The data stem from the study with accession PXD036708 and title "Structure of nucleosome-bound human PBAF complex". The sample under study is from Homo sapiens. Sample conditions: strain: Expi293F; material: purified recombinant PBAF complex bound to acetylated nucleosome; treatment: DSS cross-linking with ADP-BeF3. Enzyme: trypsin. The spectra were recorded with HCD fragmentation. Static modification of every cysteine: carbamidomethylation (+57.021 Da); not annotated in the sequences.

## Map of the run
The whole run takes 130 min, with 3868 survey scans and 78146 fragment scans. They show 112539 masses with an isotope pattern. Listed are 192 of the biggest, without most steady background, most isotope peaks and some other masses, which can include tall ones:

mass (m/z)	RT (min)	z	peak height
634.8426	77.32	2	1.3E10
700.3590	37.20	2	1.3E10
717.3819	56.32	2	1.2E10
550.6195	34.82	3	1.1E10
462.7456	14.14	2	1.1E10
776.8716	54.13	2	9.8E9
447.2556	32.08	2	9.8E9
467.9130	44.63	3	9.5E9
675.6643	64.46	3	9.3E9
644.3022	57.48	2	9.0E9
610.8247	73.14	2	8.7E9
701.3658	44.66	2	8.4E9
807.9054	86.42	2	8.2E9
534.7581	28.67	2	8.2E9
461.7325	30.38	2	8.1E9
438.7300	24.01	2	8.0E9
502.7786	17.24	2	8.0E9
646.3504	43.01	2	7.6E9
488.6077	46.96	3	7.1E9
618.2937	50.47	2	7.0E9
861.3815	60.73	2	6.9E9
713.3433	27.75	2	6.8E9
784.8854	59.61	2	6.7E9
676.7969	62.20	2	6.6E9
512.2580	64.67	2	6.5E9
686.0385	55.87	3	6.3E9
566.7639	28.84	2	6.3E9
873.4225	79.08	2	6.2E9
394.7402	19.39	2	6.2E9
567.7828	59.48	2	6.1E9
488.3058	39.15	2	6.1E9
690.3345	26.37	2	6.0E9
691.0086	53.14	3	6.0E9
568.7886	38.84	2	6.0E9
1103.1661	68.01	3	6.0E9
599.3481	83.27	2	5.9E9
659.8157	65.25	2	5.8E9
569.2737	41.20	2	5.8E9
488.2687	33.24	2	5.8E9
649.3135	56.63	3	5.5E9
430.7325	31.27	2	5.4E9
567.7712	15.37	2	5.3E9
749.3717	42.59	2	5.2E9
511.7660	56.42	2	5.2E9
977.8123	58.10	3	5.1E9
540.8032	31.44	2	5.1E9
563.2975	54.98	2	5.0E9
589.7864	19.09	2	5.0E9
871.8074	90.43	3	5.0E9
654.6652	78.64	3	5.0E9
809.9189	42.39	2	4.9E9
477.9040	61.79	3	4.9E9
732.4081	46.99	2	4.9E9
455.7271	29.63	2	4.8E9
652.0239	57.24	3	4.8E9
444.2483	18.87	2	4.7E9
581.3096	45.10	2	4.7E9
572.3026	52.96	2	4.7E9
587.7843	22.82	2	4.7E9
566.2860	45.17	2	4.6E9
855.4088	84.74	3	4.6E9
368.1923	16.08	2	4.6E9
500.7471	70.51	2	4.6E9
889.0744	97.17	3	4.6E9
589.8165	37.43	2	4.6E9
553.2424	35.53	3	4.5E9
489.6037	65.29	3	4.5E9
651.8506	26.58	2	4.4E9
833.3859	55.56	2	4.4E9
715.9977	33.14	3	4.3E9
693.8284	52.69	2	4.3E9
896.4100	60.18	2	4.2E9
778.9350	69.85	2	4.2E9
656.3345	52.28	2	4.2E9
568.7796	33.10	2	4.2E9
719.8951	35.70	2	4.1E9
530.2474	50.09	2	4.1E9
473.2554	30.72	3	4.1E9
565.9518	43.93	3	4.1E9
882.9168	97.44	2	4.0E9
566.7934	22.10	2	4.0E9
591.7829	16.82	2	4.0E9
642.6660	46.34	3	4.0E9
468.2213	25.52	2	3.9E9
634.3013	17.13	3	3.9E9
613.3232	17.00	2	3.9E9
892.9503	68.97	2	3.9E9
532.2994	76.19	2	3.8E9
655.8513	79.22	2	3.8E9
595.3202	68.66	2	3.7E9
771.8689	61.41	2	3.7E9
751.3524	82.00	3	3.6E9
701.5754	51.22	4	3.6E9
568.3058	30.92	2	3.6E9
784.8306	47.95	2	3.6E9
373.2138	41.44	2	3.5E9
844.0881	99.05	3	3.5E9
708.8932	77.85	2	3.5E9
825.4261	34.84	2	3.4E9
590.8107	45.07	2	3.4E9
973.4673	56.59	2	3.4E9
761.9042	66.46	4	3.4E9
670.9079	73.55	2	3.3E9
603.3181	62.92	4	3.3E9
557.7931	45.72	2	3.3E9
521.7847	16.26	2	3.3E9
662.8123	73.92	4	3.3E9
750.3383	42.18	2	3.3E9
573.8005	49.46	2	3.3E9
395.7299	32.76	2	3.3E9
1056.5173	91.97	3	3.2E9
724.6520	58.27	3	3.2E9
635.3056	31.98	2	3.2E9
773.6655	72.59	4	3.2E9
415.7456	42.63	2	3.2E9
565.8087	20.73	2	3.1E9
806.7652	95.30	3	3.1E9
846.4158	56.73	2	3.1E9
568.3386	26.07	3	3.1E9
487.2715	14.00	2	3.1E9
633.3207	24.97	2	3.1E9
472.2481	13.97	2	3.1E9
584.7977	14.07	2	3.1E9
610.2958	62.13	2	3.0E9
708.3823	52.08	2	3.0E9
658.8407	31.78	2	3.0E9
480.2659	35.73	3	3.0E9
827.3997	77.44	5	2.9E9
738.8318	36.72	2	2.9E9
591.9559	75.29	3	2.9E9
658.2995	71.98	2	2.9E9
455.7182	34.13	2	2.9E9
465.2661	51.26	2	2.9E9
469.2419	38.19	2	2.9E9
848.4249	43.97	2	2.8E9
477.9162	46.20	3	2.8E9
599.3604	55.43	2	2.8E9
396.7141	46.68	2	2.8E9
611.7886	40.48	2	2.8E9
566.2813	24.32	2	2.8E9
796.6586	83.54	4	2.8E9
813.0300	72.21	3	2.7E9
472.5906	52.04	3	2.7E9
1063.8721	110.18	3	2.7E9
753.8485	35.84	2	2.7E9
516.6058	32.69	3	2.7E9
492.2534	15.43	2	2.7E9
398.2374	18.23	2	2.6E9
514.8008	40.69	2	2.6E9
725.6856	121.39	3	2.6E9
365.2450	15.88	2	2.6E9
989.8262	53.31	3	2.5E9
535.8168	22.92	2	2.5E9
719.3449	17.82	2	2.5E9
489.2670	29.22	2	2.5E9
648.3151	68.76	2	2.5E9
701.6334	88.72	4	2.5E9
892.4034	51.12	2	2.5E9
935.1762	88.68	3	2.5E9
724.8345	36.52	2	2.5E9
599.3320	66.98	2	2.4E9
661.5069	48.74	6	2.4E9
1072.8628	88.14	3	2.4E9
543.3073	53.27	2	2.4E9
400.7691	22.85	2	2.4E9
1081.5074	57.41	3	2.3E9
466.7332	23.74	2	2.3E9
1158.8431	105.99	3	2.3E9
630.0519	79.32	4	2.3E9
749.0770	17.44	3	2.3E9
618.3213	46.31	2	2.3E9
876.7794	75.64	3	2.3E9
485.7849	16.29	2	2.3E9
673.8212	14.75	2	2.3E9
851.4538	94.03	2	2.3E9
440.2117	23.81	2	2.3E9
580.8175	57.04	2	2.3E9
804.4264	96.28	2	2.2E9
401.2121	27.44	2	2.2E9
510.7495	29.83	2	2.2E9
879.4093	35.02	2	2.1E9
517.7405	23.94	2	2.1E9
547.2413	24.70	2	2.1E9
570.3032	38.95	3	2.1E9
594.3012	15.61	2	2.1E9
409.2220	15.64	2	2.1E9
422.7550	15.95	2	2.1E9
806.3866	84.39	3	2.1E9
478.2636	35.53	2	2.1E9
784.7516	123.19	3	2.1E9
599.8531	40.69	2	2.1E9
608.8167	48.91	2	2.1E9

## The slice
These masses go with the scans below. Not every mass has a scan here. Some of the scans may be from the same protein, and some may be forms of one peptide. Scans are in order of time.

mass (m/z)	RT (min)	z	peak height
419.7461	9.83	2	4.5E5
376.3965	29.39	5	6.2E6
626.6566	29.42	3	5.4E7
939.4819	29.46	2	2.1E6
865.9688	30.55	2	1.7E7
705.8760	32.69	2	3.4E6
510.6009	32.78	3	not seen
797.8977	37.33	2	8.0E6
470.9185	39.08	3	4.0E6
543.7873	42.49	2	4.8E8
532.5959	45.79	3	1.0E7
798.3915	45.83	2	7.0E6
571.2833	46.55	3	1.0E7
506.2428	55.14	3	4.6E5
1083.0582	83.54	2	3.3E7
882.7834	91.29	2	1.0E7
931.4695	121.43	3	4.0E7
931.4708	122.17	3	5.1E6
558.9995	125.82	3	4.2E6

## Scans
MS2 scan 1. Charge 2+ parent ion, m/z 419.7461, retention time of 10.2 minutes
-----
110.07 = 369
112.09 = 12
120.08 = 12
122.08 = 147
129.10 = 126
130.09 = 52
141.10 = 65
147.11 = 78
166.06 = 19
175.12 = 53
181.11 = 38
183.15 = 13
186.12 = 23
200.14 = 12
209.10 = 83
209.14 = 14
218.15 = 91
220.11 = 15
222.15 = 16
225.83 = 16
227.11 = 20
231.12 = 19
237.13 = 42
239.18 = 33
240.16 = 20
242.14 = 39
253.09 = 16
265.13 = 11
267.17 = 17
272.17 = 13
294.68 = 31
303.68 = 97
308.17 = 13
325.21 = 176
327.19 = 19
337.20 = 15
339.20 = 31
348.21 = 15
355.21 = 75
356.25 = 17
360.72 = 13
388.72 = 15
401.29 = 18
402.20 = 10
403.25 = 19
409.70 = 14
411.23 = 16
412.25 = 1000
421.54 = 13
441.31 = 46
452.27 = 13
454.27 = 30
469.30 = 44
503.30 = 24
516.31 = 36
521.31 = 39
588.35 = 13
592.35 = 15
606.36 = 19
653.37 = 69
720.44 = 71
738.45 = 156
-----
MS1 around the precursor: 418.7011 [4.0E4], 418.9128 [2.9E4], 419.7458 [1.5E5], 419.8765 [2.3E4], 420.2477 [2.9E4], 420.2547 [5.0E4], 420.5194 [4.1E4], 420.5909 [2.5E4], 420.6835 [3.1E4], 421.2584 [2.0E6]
Sequence: KGPKHSGK
Confidence: 60%
Alternatives: anything else 40%
From: Potassium channel subfamily T member 2 (KCNT2, Q6UVM3), if the peptide is right
Peak identities: 110.07 Imm-H, 129.10 y1-H2O, 130.09 y1-NH3, 147.11 y1, 186.12 b2, 327.19 y6++, 411.23 prec-NH3++, 653.37 y6

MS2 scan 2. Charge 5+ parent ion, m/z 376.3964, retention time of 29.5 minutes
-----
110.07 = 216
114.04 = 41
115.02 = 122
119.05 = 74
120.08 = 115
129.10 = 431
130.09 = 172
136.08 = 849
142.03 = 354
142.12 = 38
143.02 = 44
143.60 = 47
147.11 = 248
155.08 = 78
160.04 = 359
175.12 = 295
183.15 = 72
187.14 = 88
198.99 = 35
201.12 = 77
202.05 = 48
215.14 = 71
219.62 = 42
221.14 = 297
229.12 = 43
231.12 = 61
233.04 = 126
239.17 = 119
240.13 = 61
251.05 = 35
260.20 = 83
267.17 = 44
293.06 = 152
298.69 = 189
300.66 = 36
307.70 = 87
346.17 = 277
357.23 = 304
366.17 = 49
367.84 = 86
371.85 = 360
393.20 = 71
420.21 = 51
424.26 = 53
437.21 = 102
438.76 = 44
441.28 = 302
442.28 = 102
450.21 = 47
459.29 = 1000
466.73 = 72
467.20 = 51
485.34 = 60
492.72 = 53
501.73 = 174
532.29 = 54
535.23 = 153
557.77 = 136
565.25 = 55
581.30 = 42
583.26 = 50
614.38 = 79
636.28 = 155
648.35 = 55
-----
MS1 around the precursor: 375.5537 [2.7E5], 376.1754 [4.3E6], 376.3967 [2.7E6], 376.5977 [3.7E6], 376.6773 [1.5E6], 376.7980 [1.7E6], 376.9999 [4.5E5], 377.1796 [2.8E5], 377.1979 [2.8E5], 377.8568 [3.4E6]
Sequence: SDKHLYEEYVEKPLK
Confidence: 99%
From: Bromodomain-containing protein 7 (BRD7, Q9NPI1)
Peak identities: 110.07 Imm-H, 129.10 y1-H2O, 130.09 y1-NH3, 136.08 Imm-Y, 147.11 y1, 260.20 y2, 298.69 y5-H2O++, 307.70 y5++, 357.23 y6++, 437.21 b7++, 438.76 y7++, 450.21 b4-H2O, 485.34 y4, 492.72 b8-H2O++, 501.73 b8++, 581.30 b5, 583.26 b9++, 614.38 y5

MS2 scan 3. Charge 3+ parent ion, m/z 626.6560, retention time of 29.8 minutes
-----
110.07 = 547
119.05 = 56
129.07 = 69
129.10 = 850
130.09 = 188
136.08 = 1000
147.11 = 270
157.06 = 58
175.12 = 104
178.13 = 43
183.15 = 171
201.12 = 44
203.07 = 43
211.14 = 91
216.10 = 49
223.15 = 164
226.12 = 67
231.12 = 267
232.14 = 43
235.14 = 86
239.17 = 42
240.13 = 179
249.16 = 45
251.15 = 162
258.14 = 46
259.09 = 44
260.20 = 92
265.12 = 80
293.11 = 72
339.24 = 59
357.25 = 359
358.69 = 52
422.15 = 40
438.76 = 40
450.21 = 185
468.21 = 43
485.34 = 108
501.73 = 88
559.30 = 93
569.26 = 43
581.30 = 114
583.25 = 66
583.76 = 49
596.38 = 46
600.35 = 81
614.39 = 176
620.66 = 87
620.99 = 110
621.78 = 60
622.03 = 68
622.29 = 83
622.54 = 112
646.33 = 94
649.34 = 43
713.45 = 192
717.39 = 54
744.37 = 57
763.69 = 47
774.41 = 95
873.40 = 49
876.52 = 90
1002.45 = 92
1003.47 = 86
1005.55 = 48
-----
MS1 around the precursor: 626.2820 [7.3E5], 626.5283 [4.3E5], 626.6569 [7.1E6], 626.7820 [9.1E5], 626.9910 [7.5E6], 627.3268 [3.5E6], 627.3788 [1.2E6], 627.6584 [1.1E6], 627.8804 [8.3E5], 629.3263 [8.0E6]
The same neutral mass as scan 2, in a different charge state and at about the same time. Recurring here: that scan's b5, b8++, y1, y2, y4, y5 and y7++.
Sequence: SDKHLYEEYVEKPLK
Confidence: 99%
From: Bromodomain-containing protein 7 (BRD7, Q9NPI1)
Peak identities: 110.07 Imm-H, 129.10 y1-H2O, 130.09 y1-NH3, 136.08 Imm-Y, 147.11 y1, 183.15 internal PL-CO, 203.07 b2, 211.14 internal PL, 223.15 internal HL-CO, 240.13 internal EK-H2O, 251.15 internal HL, 258.14 internal EK, 259.09 internal EE, 260.20 y2, 265.12 internal YE-CO, 293.11 internal YE, 339.24 y3-H2O, 357.25 y3, 422.15 internal YEE, 438.76 y7++, 450.21 b4-H2O, 485.34 y4, 501.73 b8++, 559.30 y13+++, 581.30 b5, 596.38 y5-H2O, 614.39 y5, 620.66 prec-H2O+++, 620.99 prec-NH3+++, 649.34 y10++, 713.45 y6, 744.37 b6, 774.41 y12++, 873.40 b7, 876.52 y7, 1002.45 b8, 1005.55 y8

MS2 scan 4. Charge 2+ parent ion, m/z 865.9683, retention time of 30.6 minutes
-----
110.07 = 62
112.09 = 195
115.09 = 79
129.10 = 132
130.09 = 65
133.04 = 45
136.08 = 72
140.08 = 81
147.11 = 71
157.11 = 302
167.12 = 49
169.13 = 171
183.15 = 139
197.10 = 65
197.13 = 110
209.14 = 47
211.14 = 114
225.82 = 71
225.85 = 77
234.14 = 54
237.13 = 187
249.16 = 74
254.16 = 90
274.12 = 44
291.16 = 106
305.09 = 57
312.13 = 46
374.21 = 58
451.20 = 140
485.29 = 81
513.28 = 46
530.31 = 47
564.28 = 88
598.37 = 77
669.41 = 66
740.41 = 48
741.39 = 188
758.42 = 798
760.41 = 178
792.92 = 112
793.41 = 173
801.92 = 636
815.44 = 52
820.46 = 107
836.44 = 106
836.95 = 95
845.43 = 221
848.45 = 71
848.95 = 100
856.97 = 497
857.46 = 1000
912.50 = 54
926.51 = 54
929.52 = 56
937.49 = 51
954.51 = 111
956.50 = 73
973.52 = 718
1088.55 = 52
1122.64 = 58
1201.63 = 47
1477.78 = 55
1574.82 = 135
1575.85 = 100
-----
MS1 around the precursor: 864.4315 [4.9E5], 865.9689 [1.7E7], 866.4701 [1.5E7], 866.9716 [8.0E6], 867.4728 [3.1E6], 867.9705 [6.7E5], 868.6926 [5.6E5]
Sequence: RPIYIDGRPVLCGSK
Confidence: 99%
From: Microspherule protein 1 (MCRS1, Q96EZ8)
Peak identities: 112.09 Imm-R-NH3, 129.10 y1-H2O, 130.09 y1-NH3, 133.04 Imm-C(cam), 136.08 Imm-Y, 147.11 y1, 169.13 internal PV-CO, 183.15 internal PI-CO, 197.13 internal PV, 211.14 internal PI, 234.14 y2, 237.13 b2-NH3, 254.16 b2, 274.12 internal LC, 291.16 y3, 305.09 internal CGS, 374.21 internal PIY, 451.20 y4, 513.28 b4-NH3, 530.31 b4, 564.28 y5, 740.41 b6-H2O, 741.39 b6-NH3, 758.42 b6, 760.41 y7, 792.92 b14++, 793.41 b14++ 13C, 815.44 b7, 856.97 prec-H2O++, 857.46 prec-NH3++, 954.51 b8-NH3, 956.50 y9-NH3, 973.52 y9, 1088.55 y10, 1201.63 y11, 1477.78 y13, 1574.82 y14

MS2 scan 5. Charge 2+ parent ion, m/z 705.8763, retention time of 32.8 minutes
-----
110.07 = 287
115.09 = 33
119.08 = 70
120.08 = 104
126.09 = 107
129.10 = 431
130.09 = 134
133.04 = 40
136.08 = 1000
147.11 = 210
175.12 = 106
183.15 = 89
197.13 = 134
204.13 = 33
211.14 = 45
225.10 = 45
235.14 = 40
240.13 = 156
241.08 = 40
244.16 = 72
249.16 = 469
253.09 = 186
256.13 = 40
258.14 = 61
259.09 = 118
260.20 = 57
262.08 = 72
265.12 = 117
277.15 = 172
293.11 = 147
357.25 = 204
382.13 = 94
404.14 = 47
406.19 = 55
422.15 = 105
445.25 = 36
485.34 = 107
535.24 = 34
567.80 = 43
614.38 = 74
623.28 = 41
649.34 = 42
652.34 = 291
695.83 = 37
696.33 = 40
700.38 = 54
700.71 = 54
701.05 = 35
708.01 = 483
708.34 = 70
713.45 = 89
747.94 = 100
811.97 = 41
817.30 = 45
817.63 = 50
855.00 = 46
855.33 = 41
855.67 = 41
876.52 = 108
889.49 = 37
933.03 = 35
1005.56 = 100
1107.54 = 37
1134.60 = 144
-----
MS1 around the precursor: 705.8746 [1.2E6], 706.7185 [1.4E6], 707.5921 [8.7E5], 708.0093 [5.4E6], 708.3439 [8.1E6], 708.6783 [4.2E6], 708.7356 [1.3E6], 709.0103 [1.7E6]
Relative to scan 2, the neutral mass is about 467.21 Da lighter. Shared peaks include scan 2's y1, y2, y4 and y5.
Sequence: LYEEYVEKPLK
Confidence: 99%
From: Bromodomain-containing protein 7 (BRD7, Q9NPI1)
Peak identities: 129.10 y1-H2O, 130.09 y1-NH3, 136.08 Imm-Y, 147.11 y1, 183.15 internal PL-CO, 211.14 internal PL, 240.13 internal EK-H2O, 241.08 internal EE-H2O, 249.16 a2, 258.14 internal EK, 259.09 internal EE, 260.20 y2, 265.12 internal YE-CO, 277.15 b2, 293.11 internal YE, 357.25 y3, 404.14 internal YEE-H2O, 406.19 b3, 422.15 internal YEE, 485.34 y4, 535.24 b4, 567.80 y9++, 614.38 y5, 649.34 y10++, 713.45 y6, 876.52 y7, 1005.56 y8, 1134.60 y9

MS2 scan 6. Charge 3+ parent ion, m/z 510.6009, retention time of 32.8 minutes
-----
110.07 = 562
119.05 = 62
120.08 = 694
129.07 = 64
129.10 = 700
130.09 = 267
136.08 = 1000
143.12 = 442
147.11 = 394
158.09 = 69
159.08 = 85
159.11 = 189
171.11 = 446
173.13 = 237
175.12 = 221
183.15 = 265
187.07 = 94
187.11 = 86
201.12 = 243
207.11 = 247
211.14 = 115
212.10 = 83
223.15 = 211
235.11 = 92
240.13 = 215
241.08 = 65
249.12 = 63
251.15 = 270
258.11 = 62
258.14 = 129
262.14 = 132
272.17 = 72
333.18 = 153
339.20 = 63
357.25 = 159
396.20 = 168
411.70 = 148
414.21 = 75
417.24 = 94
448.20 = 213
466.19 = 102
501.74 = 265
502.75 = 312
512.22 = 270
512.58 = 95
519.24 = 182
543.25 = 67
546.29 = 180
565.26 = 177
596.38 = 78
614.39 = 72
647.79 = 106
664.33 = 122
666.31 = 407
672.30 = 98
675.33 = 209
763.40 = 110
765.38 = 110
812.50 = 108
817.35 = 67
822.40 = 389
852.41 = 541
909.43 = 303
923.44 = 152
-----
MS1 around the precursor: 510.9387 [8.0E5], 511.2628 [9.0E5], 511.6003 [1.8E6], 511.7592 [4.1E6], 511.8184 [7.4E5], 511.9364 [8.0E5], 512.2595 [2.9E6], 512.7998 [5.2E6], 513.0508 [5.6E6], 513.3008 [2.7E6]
Sequence: HLYEE(-h2o)YVEKPLK
Confidence: 35%
Alternatives: HLYEEYVE(-h2o)KPLK 30%; anything else 35%
These differ only in where the modification sits.
From: Bromodomain-containing protein 7 (BRD7, Q9NPI1), if the peptide is right
Peak identities under the best match: 110.07 Imm-H, 129.10 y1-H2O, 130.09 y1-NH3, 136.08 Imm-Y, 147.11 y1, 223.15 a2, 251.15 b2, 357.25 y3, 396.20 b3-H2O, 414.21 b3, 543.25 b4, 596.38 y5-H2O, 614.39 y5, 817.35 b6

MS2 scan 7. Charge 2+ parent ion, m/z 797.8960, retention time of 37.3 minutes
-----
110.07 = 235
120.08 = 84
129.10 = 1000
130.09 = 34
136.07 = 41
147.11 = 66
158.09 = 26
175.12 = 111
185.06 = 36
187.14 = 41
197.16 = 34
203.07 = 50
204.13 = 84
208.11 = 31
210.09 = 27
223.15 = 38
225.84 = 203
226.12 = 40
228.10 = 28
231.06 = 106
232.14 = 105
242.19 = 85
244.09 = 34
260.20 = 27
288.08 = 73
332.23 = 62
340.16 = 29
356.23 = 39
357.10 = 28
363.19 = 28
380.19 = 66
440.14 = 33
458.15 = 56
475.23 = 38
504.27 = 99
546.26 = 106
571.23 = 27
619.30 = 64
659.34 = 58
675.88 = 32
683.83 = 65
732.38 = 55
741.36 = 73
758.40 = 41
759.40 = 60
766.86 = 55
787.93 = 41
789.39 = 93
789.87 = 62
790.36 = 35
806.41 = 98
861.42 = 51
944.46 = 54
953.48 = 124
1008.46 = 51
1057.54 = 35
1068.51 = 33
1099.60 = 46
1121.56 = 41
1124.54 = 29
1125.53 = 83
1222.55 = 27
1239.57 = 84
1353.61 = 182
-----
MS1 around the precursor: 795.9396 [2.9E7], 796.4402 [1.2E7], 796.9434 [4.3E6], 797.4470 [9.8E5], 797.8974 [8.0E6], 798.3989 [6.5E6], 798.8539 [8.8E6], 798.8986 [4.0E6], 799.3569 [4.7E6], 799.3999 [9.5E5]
Sequence: LKNNGDFFIANEGR
Confidence: 99%
From: Microspherule protein 1 (MCRS1, Q96EZ8)
Peak identities: 120.08 Imm-F, 158.09 y1-NH3, 175.12 y1, 232.14 y2, 242.19 b2, 356.23 b3, 475.23 y4, 546.26 y5, 659.34 y6, 741.36 y13++, 789.39 b7, 806.41 y7, 953.48 y8, 1068.51 y9, 1125.53 y10, 1222.55 y11-NH3, 1239.57 y11, 1353.61 y12
Further peaks fit a co-eluting peptide: DDGSTLM(ox)EIDGDKGK, 2+, precursor 798.85. Ions: 147.11 y1, 204.13 y2, 231.06 b2, 288.08 b3, 332.23 y3, 504.27 y5, 619.30 y6, 732.38 y7, 861.42 y8, 1008.46 y9

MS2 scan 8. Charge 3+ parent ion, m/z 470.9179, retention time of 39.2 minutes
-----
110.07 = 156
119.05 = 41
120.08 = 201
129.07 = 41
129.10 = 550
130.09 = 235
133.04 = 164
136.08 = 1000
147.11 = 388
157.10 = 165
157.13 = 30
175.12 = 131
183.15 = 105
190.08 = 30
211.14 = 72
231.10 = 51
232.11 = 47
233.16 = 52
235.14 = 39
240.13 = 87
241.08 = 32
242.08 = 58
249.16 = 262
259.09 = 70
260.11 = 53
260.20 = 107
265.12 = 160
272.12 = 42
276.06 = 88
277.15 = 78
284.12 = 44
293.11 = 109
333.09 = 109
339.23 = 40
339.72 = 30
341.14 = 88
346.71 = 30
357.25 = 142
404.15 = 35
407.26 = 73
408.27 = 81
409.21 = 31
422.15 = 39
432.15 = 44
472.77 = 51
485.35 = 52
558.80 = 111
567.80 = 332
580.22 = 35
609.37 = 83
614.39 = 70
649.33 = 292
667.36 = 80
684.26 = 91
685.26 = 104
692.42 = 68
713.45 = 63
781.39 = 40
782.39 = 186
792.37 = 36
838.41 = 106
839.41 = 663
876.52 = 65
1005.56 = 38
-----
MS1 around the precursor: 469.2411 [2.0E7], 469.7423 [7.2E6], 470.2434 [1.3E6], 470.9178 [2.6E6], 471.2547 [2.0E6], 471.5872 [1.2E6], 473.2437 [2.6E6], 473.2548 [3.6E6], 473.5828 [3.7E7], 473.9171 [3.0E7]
The same neutral mass as scan 5, at another charge, but 6 min later. Shared peaks include scan 5's y3, y4, y5, y6, y7, y8, y9++ and y10++.
Sequence: LYEEYVEKPLK
Confidence: 99%
From: Bromodomain-containing protein 7 (BRD7, Q9NPI1)
Peak identities: 129.10 y1-H2O, 130.09 y1-NH3, 136.08 Imm-Y, 147.11 y1, 183.15 internal PL-CO, 211.14 internal PL, 231.10 internal EE-CO, 241.08 internal EE-H2O, 249.16 a2, 259.09 internal EE, 260.20 y2, 265.12 internal YE-CO, 277.15 b2, 293.11 internal YE, 357.25 y3, 422.15 internal YEE, 485.35 y4, 558.80 y9-H2O++, 567.80 y9++, 614.39 y5, 649.33 y10++, 713.45 y6, 876.52 y7, 1005.56 y8

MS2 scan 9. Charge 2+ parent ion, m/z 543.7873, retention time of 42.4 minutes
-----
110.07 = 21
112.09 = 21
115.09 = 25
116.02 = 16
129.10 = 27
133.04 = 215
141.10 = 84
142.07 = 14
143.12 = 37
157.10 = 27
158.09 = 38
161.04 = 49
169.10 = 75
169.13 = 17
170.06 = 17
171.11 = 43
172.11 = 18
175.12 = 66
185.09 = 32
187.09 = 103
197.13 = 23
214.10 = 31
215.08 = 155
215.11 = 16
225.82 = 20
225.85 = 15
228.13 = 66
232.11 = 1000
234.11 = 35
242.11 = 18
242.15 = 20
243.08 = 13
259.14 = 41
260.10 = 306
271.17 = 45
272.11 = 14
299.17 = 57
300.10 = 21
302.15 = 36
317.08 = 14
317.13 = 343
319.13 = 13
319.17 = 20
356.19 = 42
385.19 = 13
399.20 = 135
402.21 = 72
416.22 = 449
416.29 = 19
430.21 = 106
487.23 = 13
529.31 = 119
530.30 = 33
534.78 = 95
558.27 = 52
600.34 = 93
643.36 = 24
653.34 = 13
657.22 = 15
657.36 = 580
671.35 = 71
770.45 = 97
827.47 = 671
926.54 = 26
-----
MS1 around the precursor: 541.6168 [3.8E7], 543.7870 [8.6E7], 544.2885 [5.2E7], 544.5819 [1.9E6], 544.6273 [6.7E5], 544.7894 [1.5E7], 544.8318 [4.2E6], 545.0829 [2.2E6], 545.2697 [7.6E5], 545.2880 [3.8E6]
Sequence: no reliable match

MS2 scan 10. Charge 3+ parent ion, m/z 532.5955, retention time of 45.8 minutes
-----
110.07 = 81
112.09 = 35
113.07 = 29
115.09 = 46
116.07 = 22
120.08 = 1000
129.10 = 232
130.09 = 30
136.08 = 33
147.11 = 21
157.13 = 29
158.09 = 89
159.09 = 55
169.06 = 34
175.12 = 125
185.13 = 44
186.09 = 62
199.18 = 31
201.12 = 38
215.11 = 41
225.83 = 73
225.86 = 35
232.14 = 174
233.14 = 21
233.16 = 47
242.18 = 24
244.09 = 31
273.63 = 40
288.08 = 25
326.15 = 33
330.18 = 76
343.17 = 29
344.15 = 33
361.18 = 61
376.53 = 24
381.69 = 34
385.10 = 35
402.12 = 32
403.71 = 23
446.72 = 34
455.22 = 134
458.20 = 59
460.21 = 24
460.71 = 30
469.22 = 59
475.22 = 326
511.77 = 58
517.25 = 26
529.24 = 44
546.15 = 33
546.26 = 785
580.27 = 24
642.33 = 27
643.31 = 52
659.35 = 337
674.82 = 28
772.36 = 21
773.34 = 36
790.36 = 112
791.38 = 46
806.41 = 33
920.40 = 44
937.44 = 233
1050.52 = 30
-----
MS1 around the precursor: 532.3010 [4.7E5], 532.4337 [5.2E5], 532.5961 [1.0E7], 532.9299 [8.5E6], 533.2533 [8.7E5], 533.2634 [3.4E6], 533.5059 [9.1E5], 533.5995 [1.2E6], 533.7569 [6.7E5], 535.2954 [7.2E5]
Against scan 7, the neutral mass is about 0.99 Da heavier. The peaks in common include that scan's b2, y1, y2, y4, y5, y6 and y7. Shifted by that mass: that scan's b7 to 790.36.
Sequence: LKNN(deam)GDFFIANEGR
Confidence: 80%
Alternatives: LKN(deam)NGDFFIANEGR 20%
These differ only in where the modification sits.
From: Microspherule protein 1 (MCRS1, Q96EZ8)
Peak identities under the best match: 112.09 Imm-R-NH3, 120.08 Imm-F, 157.13 internal IA-CO, 158.09 y1-NH3, 175.12 y1, 185.13 internal IA, 186.09 internal AN, 215.11 y2-NH3, 232.14 y2, 242.18 b2, 244.09 internal NE, 273.63 y5++, 288.08 internal N(deam)GD, 330.18 y6++, 343.17 y3-H2O, 361.18 y3, 402.12 internal NN(deam)GD, 403.71 y7++, 458.20 y4-NH3, 460.21 b8-H2O++, 460.71 b8-NH3++, 469.22 b8++, 475.22 y4, 517.25 b9-NH3++, 529.24 y5-NH3, 546.26 y5, 642.33 y6-NH3, 643.31 b6, 659.35 y6, 772.36 b7-H2O, 773.34 b7-NH3, 790.36 b7, 806.41 y7, 920.40 b8-NH3, 937.44 b8, 1050.52 b9

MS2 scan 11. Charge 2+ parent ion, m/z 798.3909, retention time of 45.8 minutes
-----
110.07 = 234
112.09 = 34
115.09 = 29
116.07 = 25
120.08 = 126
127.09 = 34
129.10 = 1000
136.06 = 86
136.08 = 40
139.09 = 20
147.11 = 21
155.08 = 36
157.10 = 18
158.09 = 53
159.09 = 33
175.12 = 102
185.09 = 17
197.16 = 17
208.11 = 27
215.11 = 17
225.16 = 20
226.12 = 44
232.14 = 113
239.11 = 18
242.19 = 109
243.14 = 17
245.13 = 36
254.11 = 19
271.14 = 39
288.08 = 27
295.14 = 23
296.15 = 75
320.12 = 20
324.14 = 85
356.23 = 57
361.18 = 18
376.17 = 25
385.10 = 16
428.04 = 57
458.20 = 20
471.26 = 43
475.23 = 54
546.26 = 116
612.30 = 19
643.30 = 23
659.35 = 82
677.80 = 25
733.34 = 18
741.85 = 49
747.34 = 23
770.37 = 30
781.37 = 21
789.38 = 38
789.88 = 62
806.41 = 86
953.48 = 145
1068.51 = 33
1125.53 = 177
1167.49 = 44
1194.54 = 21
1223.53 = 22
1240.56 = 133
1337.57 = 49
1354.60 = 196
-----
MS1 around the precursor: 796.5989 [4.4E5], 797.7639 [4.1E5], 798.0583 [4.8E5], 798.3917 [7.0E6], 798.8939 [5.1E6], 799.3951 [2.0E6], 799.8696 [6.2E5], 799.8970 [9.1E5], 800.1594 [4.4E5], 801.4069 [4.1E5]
Compared with scan 7, this peptide measures about 0.99 Da heavier. The peaks in common include scan 7's y2, y4, y5, y6, y7, y8, y9 and y10. Shifted by that mass, divided by the ion's charge: that scan's y11 to 1240.56, y12 to 1354.60, y13++ to 741.85.
Sequence: LKNN(deam)GDFFIANEGR
Confidence: 99%
From: Microspherule protein 1 (MCRS1, Q96EZ8)
Peak identities: 112.09 Imm-R-NH3, 120.08 Imm-F, 158.09 y1-NH3, 175.12 y1, 215.11 y2-NH3, 225.16 b2-NH3, 232.14 y2, 242.19 b2, 243.14 internal KN, 288.08 internal N(deam)GD, 295.14 internal FF, 320.12 internal GDF, 356.23 b3, 361.18 y3, 458.20 y4-NH3, 471.26 b4, 475.23 y4, 546.26 y5, 643.30 b6, 659.35 y6, 677.80 y12++, 733.34 y13-NH3++, 741.85 y13++, 789.38 prec-H2O++, 789.88 prec-NH3++, 806.41 y7, 953.48 y8, 1068.51 y9, 1125.53 y10, 1223.53 y11-NH3, 1240.56 y11, 1337.57 y12-NH3, 1354.60 y12

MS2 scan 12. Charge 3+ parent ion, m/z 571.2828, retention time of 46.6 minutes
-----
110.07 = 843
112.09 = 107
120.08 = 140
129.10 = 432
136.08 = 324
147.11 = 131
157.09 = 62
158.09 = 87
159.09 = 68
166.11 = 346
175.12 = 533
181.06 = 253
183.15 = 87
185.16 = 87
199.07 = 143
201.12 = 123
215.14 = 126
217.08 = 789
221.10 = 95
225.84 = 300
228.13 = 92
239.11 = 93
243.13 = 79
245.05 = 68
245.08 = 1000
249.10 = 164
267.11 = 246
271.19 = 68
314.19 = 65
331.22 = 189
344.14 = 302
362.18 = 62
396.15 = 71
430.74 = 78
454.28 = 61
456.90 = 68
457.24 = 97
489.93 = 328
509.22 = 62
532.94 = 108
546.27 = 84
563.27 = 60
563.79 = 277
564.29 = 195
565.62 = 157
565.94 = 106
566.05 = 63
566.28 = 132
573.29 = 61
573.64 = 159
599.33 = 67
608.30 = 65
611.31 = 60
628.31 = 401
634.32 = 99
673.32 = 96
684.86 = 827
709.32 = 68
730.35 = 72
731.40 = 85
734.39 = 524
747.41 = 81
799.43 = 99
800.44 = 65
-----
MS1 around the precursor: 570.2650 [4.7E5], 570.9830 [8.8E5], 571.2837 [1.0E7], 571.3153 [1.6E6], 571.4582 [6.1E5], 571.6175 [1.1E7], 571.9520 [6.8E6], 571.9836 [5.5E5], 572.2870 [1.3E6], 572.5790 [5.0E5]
Sequence: DEVLEHELMVADRR
Confidence: 99%
From: Microspherule protein 1 (MCRS1, Q96EZ8)
Peak identities: 110.07 Imm-H, 112.09 Imm-R-NH3, 158.09 y1-NH3, 166.11 y2++, 175.12 y1, 215.14 internal LE-CO, 217.08 a2, 239.11 internal EH-CO, 243.13 internal LE, 245.08 b2, 249.10 internal EH-H2O, 267.11 internal EH, 314.19 y2-NH3, 331.22 y2, 344.14 b3, 396.15 internal EHE, 430.74 y7++, 456.90 y11+++, 457.24 y11+++ 13C, 489.93 y12+++, 532.94 y13+++, 563.79 y9++, 599.33 y5-NH3, 628.31 y10++, 684.86 y11++, 734.39 y12++

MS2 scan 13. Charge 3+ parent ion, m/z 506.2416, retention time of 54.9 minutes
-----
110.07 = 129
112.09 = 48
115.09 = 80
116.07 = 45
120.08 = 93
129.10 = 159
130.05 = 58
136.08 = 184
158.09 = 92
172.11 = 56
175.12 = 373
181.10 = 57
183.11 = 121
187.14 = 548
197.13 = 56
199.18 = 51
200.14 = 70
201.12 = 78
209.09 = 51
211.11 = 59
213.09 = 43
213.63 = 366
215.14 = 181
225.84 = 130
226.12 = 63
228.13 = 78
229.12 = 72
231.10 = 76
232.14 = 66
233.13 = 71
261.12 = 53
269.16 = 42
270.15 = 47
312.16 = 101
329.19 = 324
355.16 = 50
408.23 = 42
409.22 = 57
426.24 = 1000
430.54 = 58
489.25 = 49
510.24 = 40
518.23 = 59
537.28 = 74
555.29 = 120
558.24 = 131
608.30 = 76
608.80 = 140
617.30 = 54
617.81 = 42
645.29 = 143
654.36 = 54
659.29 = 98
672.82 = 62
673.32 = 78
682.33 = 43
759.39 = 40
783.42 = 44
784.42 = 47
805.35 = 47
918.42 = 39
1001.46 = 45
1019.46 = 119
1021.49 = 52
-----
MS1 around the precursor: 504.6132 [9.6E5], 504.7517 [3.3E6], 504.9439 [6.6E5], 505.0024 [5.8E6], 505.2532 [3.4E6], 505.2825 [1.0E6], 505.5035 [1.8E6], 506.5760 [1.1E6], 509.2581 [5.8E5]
Sequence: EMEQITEVEPPGR isolated at M+2
Confidence: 98%
From: a variant or close relative of Bromodomain-containing protein 7 (BRD7, Q9NPI1)
Peak identities: 112.09 Imm-R-NH3, 158.09 y1-NH3, 175.12 y1, 213.63 y4++, 232.14 y2, 312.16 y3-NH3, 329.19 y3, 408.23 y4-H2O, 409.22 y4-NH3, 426.24 y4, 537.28 y5-H2O, 555.29 y5, 654.36 y6

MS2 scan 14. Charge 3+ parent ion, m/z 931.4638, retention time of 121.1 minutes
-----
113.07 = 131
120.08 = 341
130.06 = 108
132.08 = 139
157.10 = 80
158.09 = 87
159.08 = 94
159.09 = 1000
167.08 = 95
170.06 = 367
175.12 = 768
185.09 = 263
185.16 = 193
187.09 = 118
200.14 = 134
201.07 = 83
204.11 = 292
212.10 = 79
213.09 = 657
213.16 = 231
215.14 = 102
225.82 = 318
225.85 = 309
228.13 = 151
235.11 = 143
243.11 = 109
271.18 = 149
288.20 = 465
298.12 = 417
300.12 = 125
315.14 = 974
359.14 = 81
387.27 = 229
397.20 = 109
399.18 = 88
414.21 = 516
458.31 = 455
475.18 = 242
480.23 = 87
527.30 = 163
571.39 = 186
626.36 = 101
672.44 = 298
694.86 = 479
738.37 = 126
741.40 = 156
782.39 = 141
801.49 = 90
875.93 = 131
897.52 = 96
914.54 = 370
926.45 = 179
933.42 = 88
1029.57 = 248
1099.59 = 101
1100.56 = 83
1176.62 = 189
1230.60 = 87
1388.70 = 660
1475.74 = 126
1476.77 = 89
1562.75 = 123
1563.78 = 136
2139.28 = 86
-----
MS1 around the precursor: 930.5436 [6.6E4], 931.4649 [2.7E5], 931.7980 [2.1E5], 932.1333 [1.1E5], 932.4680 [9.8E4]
Sequence: WQVLVDSITGMSSPDFDNQTLAVLR
Confidence: 99%
From: Microspherule protein 1 (MCRS1, Q96EZ8)
Peak identities: 120.08 Imm-F, 157.10 internal SP-CO, 158.09 y1-NH3, 159.08 internal TG, 159.09 Imm-W, 167.08 internal SP-H2O, 175.12 y1, 185.09 internal SP, 185.16 internal VL-CO, 200.14 internal QV-CO, 213.09 internal PD, 213.16 internal VL, 215.14 internal IT, 228.13 internal QV, 243.11 internal NQ, 271.18 y2-NH3, 288.20 y2, 298.12 b2-NH3, 300.12 internal SPD, 315.14 b2, 387.27 y3, 414.21 b3, 458.31 y4, 475.18 internal PDFD, 527.30 b4, 571.39 y5, 626.36 b5, 672.44 y6, 694.86 y12++, 738.37 y13++, 741.40 b6, 875.93 y16++, 897.52 y8-NH3, 914.54 y8, 926.45 y17++, 1029.57 y9, 1099.59 b10, 1176.62 y10, 1230.60 b11, 1388.70 y12, 1475.74 y13

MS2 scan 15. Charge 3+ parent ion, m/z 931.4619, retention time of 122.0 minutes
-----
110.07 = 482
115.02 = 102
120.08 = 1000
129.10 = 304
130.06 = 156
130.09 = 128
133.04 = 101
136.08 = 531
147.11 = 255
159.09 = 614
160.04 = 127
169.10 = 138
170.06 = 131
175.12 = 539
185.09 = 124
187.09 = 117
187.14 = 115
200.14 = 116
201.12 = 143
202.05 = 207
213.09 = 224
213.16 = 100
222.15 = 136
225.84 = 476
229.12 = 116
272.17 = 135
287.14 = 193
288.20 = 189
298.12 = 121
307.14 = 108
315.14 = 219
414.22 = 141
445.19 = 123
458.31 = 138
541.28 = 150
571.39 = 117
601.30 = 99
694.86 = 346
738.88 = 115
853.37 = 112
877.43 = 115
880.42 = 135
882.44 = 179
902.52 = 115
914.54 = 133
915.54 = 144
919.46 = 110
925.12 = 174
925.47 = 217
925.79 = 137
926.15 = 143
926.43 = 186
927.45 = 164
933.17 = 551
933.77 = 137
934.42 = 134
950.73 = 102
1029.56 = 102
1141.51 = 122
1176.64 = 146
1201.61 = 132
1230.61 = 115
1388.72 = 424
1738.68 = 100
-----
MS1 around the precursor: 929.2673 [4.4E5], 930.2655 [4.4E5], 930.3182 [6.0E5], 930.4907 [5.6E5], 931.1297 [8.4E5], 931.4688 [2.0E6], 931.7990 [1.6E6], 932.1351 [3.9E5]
The same precursor as scan 14. Shared peaks include that scan's y2, y4, y5, y8, y9, y10, y12 and y12++.
Sequence: WQVLVDSITGMSSPDFDNQTLAVLR
Confidence: 90%
From: Microspherule protein 1 (MCRS1, Q96EZ8)
Peak identities: 120.08 Imm-F, 159.09 Imm-W, 175.12 y1, 288.20 y2, 298.12 b2-NH3, 315.14 b2, 414.22 b3, 458.31 y4, 571.39 y5, 694.86 y12++, 914.54 y8, 915.54 y8 13C, 925.47 prec-H2O+++, 925.79 prec-NH3+++, 1029.56 y9, 1176.64 y10, 1230.61 b11, 1388.72 y12

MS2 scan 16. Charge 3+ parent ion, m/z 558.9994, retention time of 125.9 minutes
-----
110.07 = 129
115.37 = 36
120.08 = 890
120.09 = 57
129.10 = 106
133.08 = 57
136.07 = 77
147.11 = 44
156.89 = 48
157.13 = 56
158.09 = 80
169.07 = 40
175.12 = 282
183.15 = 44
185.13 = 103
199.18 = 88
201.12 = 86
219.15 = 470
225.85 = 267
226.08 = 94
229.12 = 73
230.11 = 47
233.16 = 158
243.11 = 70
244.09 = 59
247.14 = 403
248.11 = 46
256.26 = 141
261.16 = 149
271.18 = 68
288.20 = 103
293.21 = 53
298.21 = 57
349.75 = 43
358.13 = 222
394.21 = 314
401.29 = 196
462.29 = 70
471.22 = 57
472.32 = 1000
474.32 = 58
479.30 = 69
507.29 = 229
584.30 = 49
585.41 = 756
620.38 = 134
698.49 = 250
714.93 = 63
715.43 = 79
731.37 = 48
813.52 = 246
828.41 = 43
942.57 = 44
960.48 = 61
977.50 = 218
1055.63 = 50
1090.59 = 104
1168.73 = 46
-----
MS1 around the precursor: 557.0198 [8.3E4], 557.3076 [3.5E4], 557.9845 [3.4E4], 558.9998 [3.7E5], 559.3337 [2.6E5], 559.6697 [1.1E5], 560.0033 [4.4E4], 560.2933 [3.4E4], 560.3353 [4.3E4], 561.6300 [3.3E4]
Sequence: FVFLINQDLIALIR
Confidence: 99%
From: Microspherule protein 1 (MCRS1, Q96EZ8)
Peak identities: 120.08 Imm-F, 157.13 internal IA-CO, 158.09 y1-NH3, 175.12 y1, 185.13 internal IA, 201.12 internal DL-CO, 219.15 a2, 229.12 internal DL, 233.16 internal FL-CO, 243.11 internal NQ, 244.09 internal QD, 247.14 b2, 261.16 internal FL, 271.18 y2-NH3, 288.20 y2, 293.21 y5++, 298.21 internal LIA, 349.75 y6++, 358.13 internal NQD, 394.21 b3, 401.29 y3, 462.29 y8-H2O++, 471.22 internal INQD, 472.32 y4, 479.30 a4, 507.29 b4, 585.41 y5, 620.38 b5, 698.49 y6, 714.93 y12++, 715.43 y12++ 13C, 813.52 y7, 960.48 b8-NH3, 977.50 b8, 1055.63 y9, 1090.59 b9

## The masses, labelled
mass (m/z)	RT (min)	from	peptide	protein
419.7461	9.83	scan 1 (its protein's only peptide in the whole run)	KGPKHSGK (uncertain)	KCNT2, if the peptide is right (rests on one peptide)
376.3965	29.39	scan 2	SDKHLYEEYVEKPLK	BRD7
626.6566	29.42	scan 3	SDKHLYEEYVEKPLK	BRD7
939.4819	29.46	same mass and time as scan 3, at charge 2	SDKHLYEEYVEKPLK	BRD7
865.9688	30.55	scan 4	RPIYIDGRPVLCGSK	MCRS1
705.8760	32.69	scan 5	LYEEYVEKPLK	BRD7
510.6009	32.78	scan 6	HLYEE(-h2o)YVEKPLK (only a guess)	BRD7, if the peptide is right
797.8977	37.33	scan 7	LKNNGDFFIANEGR	MCRS1
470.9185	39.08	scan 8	LYEEYVEKPLK	BRD7
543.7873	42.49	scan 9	unassigned	-
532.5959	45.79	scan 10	LKNN(deam)GDFFIANEGR (site uncertain)	MCRS1
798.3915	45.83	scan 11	LKNN(deam)GDFFIANEGR	MCRS1
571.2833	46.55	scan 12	DEVLEHELMVADRR	MCRS1
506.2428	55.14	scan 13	EMEQITEVEPPGR isolated at M+2	a variant or close relative of BRD7
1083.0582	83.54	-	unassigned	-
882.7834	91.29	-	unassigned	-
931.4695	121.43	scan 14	WQVLVDSITGMSSPDFDNQTLAVLR	MCRS1
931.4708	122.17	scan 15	WQVLVDSITGMSSPDFDNQTLAVLR	MCRS1
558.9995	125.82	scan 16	FVFLINQDLIALIR	MCRS1

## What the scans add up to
- Scans 2, 3, 5, 8 and 13: 3 peptides of Bromodomain-containing protein 7 (BRD7, Q9NPI1) or of its close relatives. Scan 6 may belong here too.
- Scans 4, 7, 10, 11, 12, 14, 15 and 16: 5 peptides of Microspherule protein 1 (MCRS1, Q96EZ8). These scans cover residues 298-311, 326-350, 396-424 and 440-453 of its 462 residues.